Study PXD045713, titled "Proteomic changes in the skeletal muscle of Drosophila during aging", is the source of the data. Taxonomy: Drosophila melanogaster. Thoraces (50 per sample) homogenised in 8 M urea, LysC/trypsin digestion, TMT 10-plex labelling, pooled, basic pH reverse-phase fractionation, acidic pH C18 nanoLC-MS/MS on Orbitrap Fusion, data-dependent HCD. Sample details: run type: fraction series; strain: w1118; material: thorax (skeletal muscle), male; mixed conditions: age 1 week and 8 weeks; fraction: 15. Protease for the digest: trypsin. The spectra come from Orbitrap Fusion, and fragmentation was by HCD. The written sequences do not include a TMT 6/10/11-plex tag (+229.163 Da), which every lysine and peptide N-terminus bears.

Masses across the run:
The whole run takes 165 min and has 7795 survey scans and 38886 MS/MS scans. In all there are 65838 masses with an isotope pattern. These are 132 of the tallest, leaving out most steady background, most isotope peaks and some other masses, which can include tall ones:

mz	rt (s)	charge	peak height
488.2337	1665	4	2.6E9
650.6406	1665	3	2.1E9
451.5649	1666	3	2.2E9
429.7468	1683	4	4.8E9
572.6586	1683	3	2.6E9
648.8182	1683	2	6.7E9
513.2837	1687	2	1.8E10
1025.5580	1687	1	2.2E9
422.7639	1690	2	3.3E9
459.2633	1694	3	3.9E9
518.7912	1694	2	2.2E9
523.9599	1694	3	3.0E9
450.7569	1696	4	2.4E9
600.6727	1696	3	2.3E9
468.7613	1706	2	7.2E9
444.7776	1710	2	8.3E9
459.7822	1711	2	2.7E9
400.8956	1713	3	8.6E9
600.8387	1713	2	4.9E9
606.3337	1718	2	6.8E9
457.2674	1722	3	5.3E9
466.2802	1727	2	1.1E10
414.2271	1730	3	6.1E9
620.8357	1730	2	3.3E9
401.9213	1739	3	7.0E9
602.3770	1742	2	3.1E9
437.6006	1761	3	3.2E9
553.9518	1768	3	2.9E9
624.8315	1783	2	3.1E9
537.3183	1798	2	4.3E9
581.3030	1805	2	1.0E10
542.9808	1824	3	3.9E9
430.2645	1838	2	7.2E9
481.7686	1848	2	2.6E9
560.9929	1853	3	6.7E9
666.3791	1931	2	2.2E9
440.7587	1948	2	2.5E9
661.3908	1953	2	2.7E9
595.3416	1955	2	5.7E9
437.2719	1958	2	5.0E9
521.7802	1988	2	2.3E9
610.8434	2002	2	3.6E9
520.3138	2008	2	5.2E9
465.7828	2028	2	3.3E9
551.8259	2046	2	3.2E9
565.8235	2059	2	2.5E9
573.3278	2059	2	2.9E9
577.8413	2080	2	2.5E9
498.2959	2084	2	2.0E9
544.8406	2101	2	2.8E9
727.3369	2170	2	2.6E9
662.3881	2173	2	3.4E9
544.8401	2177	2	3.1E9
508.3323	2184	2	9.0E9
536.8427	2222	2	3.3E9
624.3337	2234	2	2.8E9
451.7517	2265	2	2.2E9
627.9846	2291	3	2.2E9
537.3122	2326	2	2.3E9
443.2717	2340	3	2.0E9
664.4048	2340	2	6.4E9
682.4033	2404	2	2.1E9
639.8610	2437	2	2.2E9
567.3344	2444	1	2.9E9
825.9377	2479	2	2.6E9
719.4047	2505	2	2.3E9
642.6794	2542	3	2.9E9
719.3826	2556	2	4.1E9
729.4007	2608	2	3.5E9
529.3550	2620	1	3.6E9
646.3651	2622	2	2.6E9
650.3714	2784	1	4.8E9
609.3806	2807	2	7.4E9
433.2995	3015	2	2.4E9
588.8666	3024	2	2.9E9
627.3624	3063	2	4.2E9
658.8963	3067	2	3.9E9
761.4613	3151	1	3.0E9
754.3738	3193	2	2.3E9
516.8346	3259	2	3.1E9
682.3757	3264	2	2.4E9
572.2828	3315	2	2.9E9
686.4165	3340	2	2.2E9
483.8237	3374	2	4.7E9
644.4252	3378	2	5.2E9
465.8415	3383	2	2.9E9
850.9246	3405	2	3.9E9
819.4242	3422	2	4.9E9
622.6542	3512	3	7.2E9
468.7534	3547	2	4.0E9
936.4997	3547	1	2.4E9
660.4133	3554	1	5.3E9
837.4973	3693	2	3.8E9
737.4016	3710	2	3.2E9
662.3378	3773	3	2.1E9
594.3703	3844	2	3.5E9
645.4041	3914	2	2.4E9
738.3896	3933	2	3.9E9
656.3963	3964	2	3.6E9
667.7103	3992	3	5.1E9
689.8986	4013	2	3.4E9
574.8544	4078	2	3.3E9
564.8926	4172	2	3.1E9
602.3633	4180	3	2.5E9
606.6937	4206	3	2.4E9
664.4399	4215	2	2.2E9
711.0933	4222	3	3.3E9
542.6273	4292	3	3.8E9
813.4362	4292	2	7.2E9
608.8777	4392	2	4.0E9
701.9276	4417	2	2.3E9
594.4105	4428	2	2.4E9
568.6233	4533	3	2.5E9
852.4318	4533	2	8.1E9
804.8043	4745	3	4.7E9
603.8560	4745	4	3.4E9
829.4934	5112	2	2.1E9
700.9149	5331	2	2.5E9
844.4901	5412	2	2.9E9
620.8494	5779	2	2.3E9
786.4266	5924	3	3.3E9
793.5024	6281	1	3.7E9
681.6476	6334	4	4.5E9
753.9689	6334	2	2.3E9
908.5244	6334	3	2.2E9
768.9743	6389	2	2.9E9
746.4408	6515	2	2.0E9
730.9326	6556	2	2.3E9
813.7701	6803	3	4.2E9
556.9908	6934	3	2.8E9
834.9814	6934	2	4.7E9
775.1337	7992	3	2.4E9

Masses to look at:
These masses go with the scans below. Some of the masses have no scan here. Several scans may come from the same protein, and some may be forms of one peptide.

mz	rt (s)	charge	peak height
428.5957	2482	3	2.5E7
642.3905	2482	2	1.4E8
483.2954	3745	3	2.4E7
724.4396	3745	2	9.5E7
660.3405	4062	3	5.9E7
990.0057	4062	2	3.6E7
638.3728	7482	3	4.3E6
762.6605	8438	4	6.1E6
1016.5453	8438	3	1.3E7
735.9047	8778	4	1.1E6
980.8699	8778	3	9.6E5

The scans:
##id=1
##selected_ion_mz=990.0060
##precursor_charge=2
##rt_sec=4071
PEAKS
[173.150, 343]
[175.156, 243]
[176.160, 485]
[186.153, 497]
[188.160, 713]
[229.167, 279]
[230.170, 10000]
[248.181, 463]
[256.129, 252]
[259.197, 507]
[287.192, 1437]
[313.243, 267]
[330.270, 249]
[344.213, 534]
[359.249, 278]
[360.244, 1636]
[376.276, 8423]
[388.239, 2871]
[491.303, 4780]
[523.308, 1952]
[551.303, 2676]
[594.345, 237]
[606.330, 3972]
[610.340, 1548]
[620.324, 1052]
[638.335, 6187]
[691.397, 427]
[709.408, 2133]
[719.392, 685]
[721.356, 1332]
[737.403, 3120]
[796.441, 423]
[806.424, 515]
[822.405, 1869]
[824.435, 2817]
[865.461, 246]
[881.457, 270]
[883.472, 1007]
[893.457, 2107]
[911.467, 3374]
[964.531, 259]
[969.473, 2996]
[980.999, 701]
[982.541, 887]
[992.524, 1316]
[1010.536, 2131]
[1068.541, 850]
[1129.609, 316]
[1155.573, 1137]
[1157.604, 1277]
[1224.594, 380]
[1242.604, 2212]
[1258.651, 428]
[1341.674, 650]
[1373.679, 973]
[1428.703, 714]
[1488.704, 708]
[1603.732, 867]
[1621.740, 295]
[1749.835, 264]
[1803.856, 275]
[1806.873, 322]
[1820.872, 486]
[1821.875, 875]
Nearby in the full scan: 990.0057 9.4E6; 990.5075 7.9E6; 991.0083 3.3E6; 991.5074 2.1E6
Candidate: GTYSVSSVFTDDDK
P(correct): 99%
Source protein: Rho GDP-dissociation inhibitor 3 (RhoGDI, Q9VW59)
Peak annotations:
m/z 230.17: cleaved tag
m/z 259.20: a1
m/z 287.19: b1
m/z 359.25: y1-NH3
m/z 360.24: a2
m/z 376.28: y1
m/z 388.24: b2
m/z 491.30: y2
m/z 523.31: a3
m/z 551.30: b3
m/z 606.33: y3
m/z 610.34: a4
m/z 620.32: b4-H2O
m/z 638.34: b4
m/z 709.41: a5
m/z 719.39: b5-H2O
m/z 721.36: y4
m/z 737.40: b5
m/z 796.44: a6
m/z 806.42: b6-H2O
m/z 822.41: y5
m/z 824.44: b6
m/z 883.47: a7
m/z 893.46: b7-H2O
m/z 911.47: b7
m/z 969.47: y6
m/z 981.00: prec-H2O(2+)
m/z 982.54: a8
m/z 992.52: b8-H2O
m/z 1010.54: b8
m/z 1068.54: y7
m/z 1129.61: a9
m/z 1155.57: y8
m/z 1157.60: b9
m/z 1224.59: y9-H2O
m/z 1242.60: y9
m/z 1258.65: b10
m/z 1341.67: y10
m/z 1373.68: b11
m/z 1428.70: y11
m/z 1488.70: b12
m/z 1603.73: b13

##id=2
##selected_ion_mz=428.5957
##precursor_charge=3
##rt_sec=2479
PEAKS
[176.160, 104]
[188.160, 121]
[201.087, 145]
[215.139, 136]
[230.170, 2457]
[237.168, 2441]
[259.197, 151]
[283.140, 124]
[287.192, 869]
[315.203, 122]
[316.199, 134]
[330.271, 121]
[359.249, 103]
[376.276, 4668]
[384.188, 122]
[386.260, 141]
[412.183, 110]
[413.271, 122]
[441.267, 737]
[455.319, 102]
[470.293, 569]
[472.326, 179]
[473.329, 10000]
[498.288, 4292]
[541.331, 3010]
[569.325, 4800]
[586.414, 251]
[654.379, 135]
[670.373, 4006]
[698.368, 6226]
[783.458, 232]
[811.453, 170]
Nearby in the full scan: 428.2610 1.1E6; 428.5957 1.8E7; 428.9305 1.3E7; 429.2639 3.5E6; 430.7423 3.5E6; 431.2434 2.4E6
Candidate: GPGGAELPK
P(correct): 99%
Source protein: Sodium chloride cotransporter 69, isoform E (Ncc69, M9PI37)
Peak annotations:
m/z 201.09: AE internal
m/z 230.17: cleaved tag
m/z 237.17: y2(2+)
m/z 259.20: a1
m/z 283.14: PGGA internal
m/z 287.19: b1
m/z 359.25: y1-NH3
m/z 376.28: y1
m/z 412.18: PGGAE internal
m/z 413.27: a3
m/z 441.27: b3
m/z 455.32: y2-H2O
m/z 470.29: a4
m/z 473.33: y2
m/z 498.29: b4
m/z 541.33: a5
m/z 569.33: b5
m/z 586.41: y3
m/z 670.37: a6
m/z 698.37: b6
m/z 783.46: a7
m/z 811.45: b7

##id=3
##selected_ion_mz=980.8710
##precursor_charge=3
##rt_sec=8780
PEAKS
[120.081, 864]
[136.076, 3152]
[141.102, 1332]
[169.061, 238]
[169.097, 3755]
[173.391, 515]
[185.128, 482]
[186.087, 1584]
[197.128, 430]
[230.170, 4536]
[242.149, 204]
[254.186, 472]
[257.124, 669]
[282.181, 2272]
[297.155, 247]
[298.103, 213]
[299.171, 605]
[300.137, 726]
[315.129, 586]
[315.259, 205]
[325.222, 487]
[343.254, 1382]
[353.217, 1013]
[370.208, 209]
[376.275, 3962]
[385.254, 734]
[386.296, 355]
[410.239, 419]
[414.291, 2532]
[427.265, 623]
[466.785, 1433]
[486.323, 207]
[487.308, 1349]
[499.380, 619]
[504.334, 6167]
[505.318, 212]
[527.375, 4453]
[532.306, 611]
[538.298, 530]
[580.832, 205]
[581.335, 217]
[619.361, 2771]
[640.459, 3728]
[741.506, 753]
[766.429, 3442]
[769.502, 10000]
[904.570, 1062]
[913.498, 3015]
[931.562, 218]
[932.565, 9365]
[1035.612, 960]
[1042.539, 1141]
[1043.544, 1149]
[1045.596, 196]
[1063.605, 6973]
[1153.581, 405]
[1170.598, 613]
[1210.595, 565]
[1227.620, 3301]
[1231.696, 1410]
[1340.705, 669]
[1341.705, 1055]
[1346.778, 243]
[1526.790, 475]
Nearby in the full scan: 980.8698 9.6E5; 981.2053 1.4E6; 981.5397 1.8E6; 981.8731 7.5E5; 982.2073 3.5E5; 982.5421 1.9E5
Candidate: LAIIEYMPALAGQLGQEFFDQK
P(correct): 99%
Source protein: Protein phosphatase PP2A regulatory subunit A (Pp2A-29B, M9NDI6)
Peak annotations:
m/z 120.08: Imm-F
m/z 136.08: Imm-Y
m/z 141.10: PA-CO internal
m/z 169.10: PA internal
m/z 185.13: AI internal
m/z 186.09: GQ internal
m/z 230.17: cleaved tag
m/z 242.15: QL internal
m/z 257.12: AGQ internal
m/z 282.18: PAL internal
m/z 299.17: GQL internal
m/z 300.14: MPA internal
m/z 315.13: GQE internal
m/z 315.26: a1
m/z 343.25: b1
m/z 353.22: PALA internal
m/z 370.21: LAGQ internal
m/z 376.28: y1
m/z 386.30: a2
m/z 410.24: PALAG internal
m/z 414.29: b2
m/z 486.32: y2-H2O
m/z 487.31: y2-NH3
m/z 499.38: a3
m/z 504.33: y2
m/z 527.38: b3
m/z 538.30: PALAGQ internal
m/z 619.36: y3
m/z 640.46: b4
m/z 741.51: a5
m/z 766.43: y4
m/z 769.50: b5
m/z 904.57: a6
m/z 913.50: y5
m/z 932.57: b6
m/z 1035.61: a7
m/z 1042.54: y6
m/z 1043.54: y6 isotope
m/z 1045.60: b7-H2O
m/z 1063.61: b7
m/z 1153.58: y7-NH3
m/z 1170.60: y7
m/z 1210.60: y8-NH3
m/z 1227.62: y8
m/z 1231.70: b9
m/z 1340.71: y9
m/z 1341.71: y9 isotope

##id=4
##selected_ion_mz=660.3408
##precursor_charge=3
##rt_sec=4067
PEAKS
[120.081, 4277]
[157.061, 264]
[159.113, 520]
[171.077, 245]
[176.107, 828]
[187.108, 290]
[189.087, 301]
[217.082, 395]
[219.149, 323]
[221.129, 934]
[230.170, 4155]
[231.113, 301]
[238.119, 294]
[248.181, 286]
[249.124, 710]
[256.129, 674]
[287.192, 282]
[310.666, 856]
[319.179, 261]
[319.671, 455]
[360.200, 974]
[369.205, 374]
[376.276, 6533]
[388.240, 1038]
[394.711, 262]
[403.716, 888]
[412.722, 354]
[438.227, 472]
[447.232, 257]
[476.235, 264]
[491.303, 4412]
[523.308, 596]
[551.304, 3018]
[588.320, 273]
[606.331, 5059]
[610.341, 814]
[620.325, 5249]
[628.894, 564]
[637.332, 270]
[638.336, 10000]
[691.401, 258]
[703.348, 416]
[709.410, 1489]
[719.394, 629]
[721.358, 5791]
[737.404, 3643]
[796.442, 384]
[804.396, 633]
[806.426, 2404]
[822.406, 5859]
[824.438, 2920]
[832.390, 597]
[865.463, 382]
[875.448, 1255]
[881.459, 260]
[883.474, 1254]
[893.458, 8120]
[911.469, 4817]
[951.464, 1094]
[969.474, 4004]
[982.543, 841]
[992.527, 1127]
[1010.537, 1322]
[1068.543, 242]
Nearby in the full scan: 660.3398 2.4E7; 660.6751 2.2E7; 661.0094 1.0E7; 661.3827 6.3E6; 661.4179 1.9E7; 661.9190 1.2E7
Same neutral mass as scan 1, at another charge and at about the same time. Recurring here: that scan's b8, y1, y2, y3, y4, y5, y6 and y7.
Candidate: GTYSVSSVFTDDDK
P(correct): 99%
Source protein: Rho GDP-dissociation inhibitor 3 (RhoGDI, Q9VW59)
Peak annotations:
m/z 120.08: Imm-F
m/z 159.11: SV-CO internal
m/z 187.11: SV internal
m/z 189.09: TD-CO internal
m/z 217.08: TD internal
m/z 221.13: FT-CO internal
m/z 230.17: cleaved tag
m/z 231.11: FT-H2O internal
m/z 249.12: FT internal
m/z 287.19: b1
m/z 376.28: y1
m/z 388.24: b2
m/z 476.24: y6-H2O(2+)
m/z 491.30: y2
m/z 523.31: a3
m/z 551.30: b3
m/z 588.32: y3-H2O
m/z 606.33: y3
m/z 610.34: a4
m/z 620.33: b4-H2O
m/z 638.34: b4
m/z 703.35: y4-H2O
m/z 709.41: a5
m/z 719.39: b5-H2O
m/z 721.36: y4
m/z 737.40: b5
m/z 796.44: a6
m/z 804.40: y5-H2O
m/z 806.43: b6-H2O
m/z 822.41: y5
m/z 824.44: b6
m/z 883.47: a7
m/z 893.46: b7-H2O
m/z 911.47: b7
m/z 951.46: y6-H2O
m/z 969.47: y6
m/z 982.54: a8
m/z 992.53: b8-H2O
m/z 1010.54: b8
m/z 1068.54: y7

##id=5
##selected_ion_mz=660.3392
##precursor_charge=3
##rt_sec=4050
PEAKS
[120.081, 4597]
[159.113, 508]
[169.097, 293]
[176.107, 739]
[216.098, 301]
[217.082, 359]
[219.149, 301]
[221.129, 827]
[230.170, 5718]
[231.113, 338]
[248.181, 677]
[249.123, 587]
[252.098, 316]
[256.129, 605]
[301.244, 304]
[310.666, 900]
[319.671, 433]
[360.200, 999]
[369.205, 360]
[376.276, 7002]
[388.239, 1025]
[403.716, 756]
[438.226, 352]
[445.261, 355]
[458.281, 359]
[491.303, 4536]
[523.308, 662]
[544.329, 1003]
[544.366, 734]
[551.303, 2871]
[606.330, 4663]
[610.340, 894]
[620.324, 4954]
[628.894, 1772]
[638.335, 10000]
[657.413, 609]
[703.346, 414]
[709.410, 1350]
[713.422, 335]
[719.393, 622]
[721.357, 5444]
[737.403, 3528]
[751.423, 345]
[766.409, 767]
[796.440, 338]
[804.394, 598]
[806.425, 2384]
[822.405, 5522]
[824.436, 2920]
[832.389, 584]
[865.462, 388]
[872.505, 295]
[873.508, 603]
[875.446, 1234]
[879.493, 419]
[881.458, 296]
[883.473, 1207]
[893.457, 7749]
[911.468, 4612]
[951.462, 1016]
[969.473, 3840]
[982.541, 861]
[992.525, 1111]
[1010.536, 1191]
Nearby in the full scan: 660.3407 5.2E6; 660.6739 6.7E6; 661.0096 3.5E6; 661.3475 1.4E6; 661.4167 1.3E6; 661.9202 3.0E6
Same neutral mass as scan 1, at another charge and at about the same time. The peaks in common include scan 1's b7, b8, y1, y2, y3, y4, y5 and y6.
Candidate: GTYSVSSVFTDDDK
P(correct): 99%
Source protein: Rho GDP-dissociation inhibitor 3 (RhoGDI, Q9VW59)
Peak annotations:
m/z 120.08: Imm-F
m/z 217.08: TD internal
m/z 221.13: FT-CO internal
m/z 230.17: cleaved tag
m/z 231.11: FT-H2O internal
m/z 249.12: FT internal
m/z 376.28: y1
m/z 388.24: b2
m/z 491.30: y2
m/z 523.31: a3
m/z 551.30: b3
m/z 606.33: y3
m/z 610.34: a4
m/z 620.32: b4-H2O
m/z 638.34: b4
m/z 703.35: y4-H2O
m/z 709.41: a5
m/z 719.39: b5-H2O
m/z 721.36: y4
m/z 737.40: b5
m/z 796.44: a6
m/z 804.39: y5-H2O
m/z 806.43: b6-H2O
m/z 822.41: y5
m/z 824.44: b6
m/z 883.47: a7
m/z 893.46: b7-H2O
m/z 911.47: b7
m/z 951.46: y6-H2O
m/z 969.47: y6
m/z 982.54: a8
m/z 992.53: b8-H2O
m/z 1010.54: b8

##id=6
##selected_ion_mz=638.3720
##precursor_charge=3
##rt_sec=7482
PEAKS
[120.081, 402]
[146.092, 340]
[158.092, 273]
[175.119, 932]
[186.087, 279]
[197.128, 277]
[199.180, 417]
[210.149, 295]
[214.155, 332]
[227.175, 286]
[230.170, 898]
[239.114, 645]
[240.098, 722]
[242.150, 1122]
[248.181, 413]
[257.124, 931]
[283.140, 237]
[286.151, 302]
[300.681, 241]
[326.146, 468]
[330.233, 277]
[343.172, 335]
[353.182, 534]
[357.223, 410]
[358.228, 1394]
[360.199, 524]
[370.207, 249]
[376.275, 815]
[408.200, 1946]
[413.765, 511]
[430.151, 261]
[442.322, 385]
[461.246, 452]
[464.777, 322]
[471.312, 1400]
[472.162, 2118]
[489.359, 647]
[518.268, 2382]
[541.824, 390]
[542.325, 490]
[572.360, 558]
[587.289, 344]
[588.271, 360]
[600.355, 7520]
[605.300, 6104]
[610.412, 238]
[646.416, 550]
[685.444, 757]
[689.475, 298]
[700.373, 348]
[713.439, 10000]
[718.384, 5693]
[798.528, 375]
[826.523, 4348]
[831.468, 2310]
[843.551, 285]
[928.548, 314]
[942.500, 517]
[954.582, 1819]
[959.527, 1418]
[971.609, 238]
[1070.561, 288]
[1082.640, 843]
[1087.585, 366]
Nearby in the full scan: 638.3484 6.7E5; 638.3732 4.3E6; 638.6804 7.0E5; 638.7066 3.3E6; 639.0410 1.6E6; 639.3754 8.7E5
Candidate: QLELLQQLISGTGQR
P(correct): 99%
Source protein: Autophagy-related 14 (Atg14, Q9VAP6)
Peak annotations:
m/z 158.09: y1-NH3
m/z 175.12: y1
m/z 186.09: GQ internal
m/z 199.18: LL-CO internal
m/z 214.16: LQ-CO internal
m/z 227.18: LL internal
m/z 230.17: cleaved tag
m/z 242.15: LQ internal
m/z 257.12: QQ internal
m/z 286.15: y2-NH3
m/z 330.23: a1
m/z 343.17: y3-NH3
m/z 358.23: b1
m/z 360.20: y3
m/z 370.21: LQQ internal
m/z 461.25: y4
m/z 471.31: b2
m/z 518.27: y5
m/z 572.36: a3
m/z 587.29: y6-H2O
m/z 588.27: y6-NH3
m/z 600.36: b3
m/z 605.30: y6
m/z 685.44: a4
m/z 700.37: y7-H2O
m/z 713.44: b4
m/z 718.38: y7
m/z 798.53: a5
m/z 826.52: b5
m/z 831.47: y8
m/z 942.50: y9-NH3
m/z 954.58: b6
m/z 959.53: y9
m/z 1070.56: y10-NH3
m/z 1082.64: b7
m/z 1087.59: y10

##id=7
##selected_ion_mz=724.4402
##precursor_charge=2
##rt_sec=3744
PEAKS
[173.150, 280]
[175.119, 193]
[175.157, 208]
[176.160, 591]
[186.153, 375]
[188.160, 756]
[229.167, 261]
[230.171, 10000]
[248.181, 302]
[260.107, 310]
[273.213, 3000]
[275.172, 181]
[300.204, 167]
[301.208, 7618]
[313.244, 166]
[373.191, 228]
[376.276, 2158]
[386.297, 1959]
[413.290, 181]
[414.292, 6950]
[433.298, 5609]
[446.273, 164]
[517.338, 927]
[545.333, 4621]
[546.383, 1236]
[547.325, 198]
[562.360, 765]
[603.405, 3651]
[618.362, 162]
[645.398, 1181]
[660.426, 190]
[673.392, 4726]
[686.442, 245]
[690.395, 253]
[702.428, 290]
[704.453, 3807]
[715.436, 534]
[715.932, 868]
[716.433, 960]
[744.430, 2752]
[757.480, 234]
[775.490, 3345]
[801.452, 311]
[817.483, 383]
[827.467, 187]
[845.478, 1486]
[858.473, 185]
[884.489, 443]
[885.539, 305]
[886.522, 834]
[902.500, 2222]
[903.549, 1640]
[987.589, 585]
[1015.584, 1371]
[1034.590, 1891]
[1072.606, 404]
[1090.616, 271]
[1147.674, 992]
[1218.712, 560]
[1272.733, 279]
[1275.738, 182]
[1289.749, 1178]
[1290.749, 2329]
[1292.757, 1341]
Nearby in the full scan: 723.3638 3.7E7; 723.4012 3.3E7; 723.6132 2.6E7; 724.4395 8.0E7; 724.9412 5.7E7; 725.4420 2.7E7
Candidate: ALMQATGIGK
P(correct): 99%
Source protein: Sodium chloride cotransporter 69, isoform E (Ncc69, M9PI37)
Peak annotations:
m/z 230.17: cleaved tag
m/z 260.11: MQ internal
m/z 273.21: a1
m/z 301.21: b1
m/z 373.19: LMQ internal
m/z 376.28: y1
m/z 386.30: a2
m/z 414.29: b2
m/z 433.30: y2
m/z 517.34: a3
m/z 545.33: b3
m/z 546.38: y3
m/z 603.41: y4
m/z 645.40: a4
m/z 673.39: b4
m/z 686.44: y5-H2O
m/z 704.45: y5
m/z 715.44: prec-H2O(2+)
m/z 715.93: prec-NH3(2+)
m/z 716.43: a5
m/z 744.43: b5
m/z 757.48: y6-H2O
m/z 775.49: y6
m/z 817.48: a6
m/z 827.47: b6-H2O
m/z 845.48: b6
m/z 884.49: b7-H2O
m/z 885.54: y7-H2O
m/z 886.52: y7-NH3
m/z 902.50: b7
m/z 903.55: y7
m/z 987.59: a8
m/z 1015.58: b8
m/z 1034.59: y8
m/z 1072.61: b9
m/z 1147.67: y9

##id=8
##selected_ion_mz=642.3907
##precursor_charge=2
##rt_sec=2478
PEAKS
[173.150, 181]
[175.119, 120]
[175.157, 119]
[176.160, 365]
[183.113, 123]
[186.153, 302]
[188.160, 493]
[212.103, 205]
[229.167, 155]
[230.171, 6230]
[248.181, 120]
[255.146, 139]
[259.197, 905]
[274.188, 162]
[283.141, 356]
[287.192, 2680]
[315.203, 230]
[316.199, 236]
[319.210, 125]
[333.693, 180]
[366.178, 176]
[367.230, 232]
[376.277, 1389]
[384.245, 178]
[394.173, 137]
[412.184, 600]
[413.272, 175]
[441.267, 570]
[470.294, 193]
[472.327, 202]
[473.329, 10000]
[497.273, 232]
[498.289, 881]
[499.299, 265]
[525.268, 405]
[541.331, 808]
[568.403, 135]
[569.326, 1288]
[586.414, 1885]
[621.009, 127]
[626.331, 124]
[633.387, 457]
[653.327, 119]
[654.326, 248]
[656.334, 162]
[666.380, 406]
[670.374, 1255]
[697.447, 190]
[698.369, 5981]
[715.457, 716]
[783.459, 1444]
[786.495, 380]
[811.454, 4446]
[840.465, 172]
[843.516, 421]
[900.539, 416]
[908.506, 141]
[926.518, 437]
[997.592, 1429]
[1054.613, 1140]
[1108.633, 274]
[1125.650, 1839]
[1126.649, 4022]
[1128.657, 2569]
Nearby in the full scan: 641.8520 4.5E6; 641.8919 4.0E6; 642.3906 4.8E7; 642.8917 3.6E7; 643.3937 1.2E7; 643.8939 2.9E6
Same neutral mass as scan 2, at another charge and at about the same time. The peaks in common include scan 2's b3, b4, b5, b6, b7, y1, y2 and y3.
Candidate: GPGGAELPK
P(correct): 99%
Source protein: Sodium chloride cotransporter 69, isoform E (Ncc69, M9PI37)
Peak annotations:
m/z 212.10: PGG internal
m/z 230.17: cleaved tag
m/z 259.20: a1
m/z 283.14: PGGA internal
m/z 287.19: b1
m/z 376.28: y1
m/z 384.25: b2
m/z 412.18: PGGAE internal
m/z 413.27: a3
m/z 441.27: b3
m/z 470.29: a4
m/z 473.33: y2
m/z 498.29: b4
m/z 499.30: y8(2+)
m/z 525.27: PGGAEL internal
m/z 541.33: a5
m/z 568.40: y3-H2O
m/z 569.33: b5
m/z 586.41: y3
m/z 633.39: prec-H2O(2+)
m/z 670.37: a6
m/z 697.45: y4-H2O
m/z 698.37: b6
m/z 715.46: y4
m/z 783.46: a7
m/z 786.50: y5
m/z 811.45: b7
m/z 843.52: y6
m/z 900.54: y7
m/z 908.51: b8
m/z 997.59: y8

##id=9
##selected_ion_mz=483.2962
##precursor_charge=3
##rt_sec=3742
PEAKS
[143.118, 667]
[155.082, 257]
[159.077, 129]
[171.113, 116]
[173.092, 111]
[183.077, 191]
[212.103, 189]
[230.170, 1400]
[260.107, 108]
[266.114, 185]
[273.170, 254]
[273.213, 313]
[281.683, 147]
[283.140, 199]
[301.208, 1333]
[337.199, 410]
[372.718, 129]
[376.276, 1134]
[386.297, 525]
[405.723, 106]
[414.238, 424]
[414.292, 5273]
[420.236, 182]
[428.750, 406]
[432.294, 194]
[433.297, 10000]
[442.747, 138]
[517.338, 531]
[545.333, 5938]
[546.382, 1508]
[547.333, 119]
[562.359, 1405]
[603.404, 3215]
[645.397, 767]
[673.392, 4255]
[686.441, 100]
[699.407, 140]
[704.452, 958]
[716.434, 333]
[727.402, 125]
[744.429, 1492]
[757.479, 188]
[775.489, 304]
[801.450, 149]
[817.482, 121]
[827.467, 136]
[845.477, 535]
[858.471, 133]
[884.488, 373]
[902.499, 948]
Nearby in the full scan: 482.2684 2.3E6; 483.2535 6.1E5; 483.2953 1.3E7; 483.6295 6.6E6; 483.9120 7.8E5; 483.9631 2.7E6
Same neutral mass as scan 7, at another charge and at about the same time. Recurring here: scan 7's b6, b7, y1, y2, y3, y4, y5 and y6.
Candidate: ALMQATGIGK
P(correct): 99%
Source protein: Sodium chloride cotransporter 69, isoform E (Ncc69, M9PI37)
Peak annotations:
m/z 143.12: GI-CO internal
m/z 155.08: AT-H2O internal
m/z 159.08: TG internal
m/z 171.11: GI internal
m/z 173.09: AT internal
m/z 230.17: cleaved tag
m/z 260.11: MQ internal
m/z 273.21: a1
m/z 301.21: b1
m/z 376.28: y1
m/z 386.30: a2
m/z 414.29: b2
m/z 433.30: y2
m/z 517.34: a3
m/z 545.33: b3
m/z 546.38: y3
m/z 603.40: y4
m/z 645.40: a4
m/z 673.39: b4
m/z 686.44: y5-H2O
m/z 704.45: y5
m/z 716.43: a5
m/z 727.40: b5-NH3
m/z 744.43: b5
m/z 757.48: y6-H2O
m/z 775.49: y6
m/z 817.48: a6
m/z 827.47: b6-H2O
m/z 845.48: b6
m/z 884.49: b7-H2O
m/z 902.50: b7

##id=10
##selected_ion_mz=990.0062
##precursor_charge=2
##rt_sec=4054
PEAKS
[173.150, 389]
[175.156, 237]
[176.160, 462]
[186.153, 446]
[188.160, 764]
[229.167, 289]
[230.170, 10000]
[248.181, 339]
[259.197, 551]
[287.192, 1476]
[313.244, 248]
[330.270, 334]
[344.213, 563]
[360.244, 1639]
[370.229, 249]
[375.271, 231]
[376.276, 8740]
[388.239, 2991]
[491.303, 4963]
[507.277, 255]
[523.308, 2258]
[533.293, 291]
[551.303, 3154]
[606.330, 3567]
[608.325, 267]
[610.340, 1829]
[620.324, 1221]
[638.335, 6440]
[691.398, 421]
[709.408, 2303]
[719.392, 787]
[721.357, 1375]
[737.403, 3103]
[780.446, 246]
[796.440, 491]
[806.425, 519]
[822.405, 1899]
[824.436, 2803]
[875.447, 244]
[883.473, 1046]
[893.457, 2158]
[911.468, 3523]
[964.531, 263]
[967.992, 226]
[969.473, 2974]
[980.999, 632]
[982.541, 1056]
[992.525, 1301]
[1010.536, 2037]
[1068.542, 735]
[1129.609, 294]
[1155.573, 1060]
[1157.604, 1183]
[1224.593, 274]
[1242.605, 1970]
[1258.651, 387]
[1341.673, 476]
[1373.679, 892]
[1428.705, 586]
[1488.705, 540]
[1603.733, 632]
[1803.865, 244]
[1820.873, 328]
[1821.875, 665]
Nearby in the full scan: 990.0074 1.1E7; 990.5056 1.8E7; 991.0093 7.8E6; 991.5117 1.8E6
Same precursor as scan 1 and at about the same time. Shared peaks include that scan's y4, y5, y6, y7, y8, y9, y10 and y11.
Candidate: GTYSVSSVFTDDDK
P(correct): 99%
Source protein: Rho GDP-dissociation inhibitor 3 (RhoGDI, Q9VW59)
Peak annotations:
m/z 230.17: cleaved tag
m/z 259.20: a1
m/z 287.19: b1
m/z 360.24: a2
m/z 370.23: b2-H2O
m/z 376.28: y1
m/z 388.24: b2
m/z 491.30: y2
m/z 523.31: a3
m/z 533.29: b3-H2O
m/z 551.30: b3
m/z 606.33: y3
m/z 610.34: a4
m/z 620.32: b4-H2O
m/z 638.34: b4
m/z 709.41: a5
m/z 719.39: b5-H2O
m/z 721.36: y4
m/z 737.40: b5
m/z 796.44: a6
m/z 806.43: b6-H2O
m/z 822.41: y5
m/z 824.44: b6
m/z 883.47: a7
m/z 893.46: b7-H2O
m/z 911.47: b7
m/z 969.47: y6
m/z 981.00: prec-H2O(2+)
m/z 982.54: a8
m/z 992.53: b8-H2O
m/z 1010.54: b8
m/z 1068.54: y7
m/z 1129.61: a9
m/z 1155.57: y8
m/z 1157.60: b9
m/z 1224.59: y9-H2O
m/z 1242.61: y9
m/z 1258.65: b10
m/z 1341.67: y10
m/z 1373.68: b11
m/z 1428.71: y11
m/z 1488.71: b12
m/z 1603.73: b13

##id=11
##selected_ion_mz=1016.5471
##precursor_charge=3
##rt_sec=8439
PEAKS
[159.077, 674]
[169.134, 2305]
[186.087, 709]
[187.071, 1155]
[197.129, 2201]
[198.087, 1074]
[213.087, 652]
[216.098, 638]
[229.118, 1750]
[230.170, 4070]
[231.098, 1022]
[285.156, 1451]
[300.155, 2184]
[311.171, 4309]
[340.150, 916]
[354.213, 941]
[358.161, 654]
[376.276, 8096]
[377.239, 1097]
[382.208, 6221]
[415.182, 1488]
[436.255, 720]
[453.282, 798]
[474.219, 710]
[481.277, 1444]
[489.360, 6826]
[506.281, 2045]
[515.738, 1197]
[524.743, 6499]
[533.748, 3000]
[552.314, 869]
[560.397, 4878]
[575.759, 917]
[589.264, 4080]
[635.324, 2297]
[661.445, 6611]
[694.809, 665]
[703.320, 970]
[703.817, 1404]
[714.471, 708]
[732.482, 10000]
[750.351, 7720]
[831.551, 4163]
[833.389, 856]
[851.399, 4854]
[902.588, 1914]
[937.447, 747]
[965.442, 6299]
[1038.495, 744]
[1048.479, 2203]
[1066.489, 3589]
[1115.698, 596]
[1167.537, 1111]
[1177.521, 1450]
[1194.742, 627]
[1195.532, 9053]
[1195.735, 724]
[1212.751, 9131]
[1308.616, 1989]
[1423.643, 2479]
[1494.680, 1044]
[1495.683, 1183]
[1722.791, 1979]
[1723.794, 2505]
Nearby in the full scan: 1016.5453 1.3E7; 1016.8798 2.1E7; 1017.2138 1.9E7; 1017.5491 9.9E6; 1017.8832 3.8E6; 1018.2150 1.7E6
Candidate: FEEDTNTEIDALDIPVNAVATALK
P(correct): 99%
Source protein: Rho GTPase-activating protein 190 (RhoGAPp190, Q9VX32)
Peak annotations:
m/z 159.08: DA-CO internal
m/z 169.13: PV-CO internal
m/z 186.09: NA internal
m/z 187.07: DA internal
m/z 197.13: PV internal
m/z 198.09: TN-H2O internal
m/z 213.09: TE-H2O internal
m/z 216.10: TN internal
m/z 229.12: ID internal
m/z 230.17: cleaved tag
m/z 231.10: TE internal
m/z 285.16: VNA internal
m/z 300.16: IDA internal
m/z 311.17: PVN internal
m/z 340.15: EID-H2O internal
m/z 358.16: EID internal
m/z 376.28: y1
m/z 377.24: b1
m/z 382.21: PVNA internal
m/z 415.18: DALD internal
m/z 481.28: PVNAV internal
m/z 489.36: y2
m/z 506.28: b2
m/z 552.31: PVNAVA internal
m/z 560.40: y3
m/z 635.32: b3
m/z 661.45: y4
m/z 714.47: y5-H2O
m/z 732.48: y5
m/z 750.35: b4
m/z 831.55: y6
m/z 833.39: b5-H2O
m/z 851.40: b5
m/z 902.59: y7
m/z 937.45: a6
m/z 965.44: b6
m/z 1038.50: a7
m/z 1048.48: b7-H2O
m/z 1066.49: b7
m/z 1115.70: y9
m/z 1167.54: a8
m/z 1177.52: b8-H2O
m/z 1194.74: y10-H2O
m/z 1195.53: b8
m/z 1195.74: y10-NH3
m/z 1212.75: y10
m/z 1308.62: b9
m/z 1423.64: b10
m/z 1494.68: b11
m/z 1495.68: b11 isotope
m/z 1722.79: b13
m/z 1723.79: b13 isotope

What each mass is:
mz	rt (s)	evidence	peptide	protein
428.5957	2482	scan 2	GPGGAELPK	Ncc69
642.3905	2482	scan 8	GPGGAELPK	Ncc69
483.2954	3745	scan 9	ALMQATGIGK	Ncc69
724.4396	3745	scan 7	ALMQATGIGK	Ncc69
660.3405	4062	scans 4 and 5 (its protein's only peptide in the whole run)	GTYSVSSVFTDDDK	RhoGDI (rests on one peptide)
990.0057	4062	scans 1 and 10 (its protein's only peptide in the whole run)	GTYSVSSVFTDDDK	RhoGDI (rests on one peptide)
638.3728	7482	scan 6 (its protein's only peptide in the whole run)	QLELLQQLISGTGQR	Atg14 (rests on one peptide)
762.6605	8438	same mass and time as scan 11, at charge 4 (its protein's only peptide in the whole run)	FEEDTNTEIDALDIPVNAVATALK	RhoGAPp190 (rests on one peptide)
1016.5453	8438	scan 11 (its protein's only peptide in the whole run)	FEEDTNTEIDALDIPVNAVATALK	RhoGAPp190 (rests on one peptide)
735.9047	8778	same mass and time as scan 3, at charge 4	LAIIEYMPALAGQLGQEFFDQK	Pp2A-29B
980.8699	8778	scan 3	LAIIEYMPALAGQLGQEFFDQK	Pp2A-29B

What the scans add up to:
- Scans 2, 7, 8 and 9: 2 peptides of Sodium chloride cotransporter 69, isoform E (Ncc69, M9PI37). These scans cover residues 790-799 and 991-999 of its 1207 residues.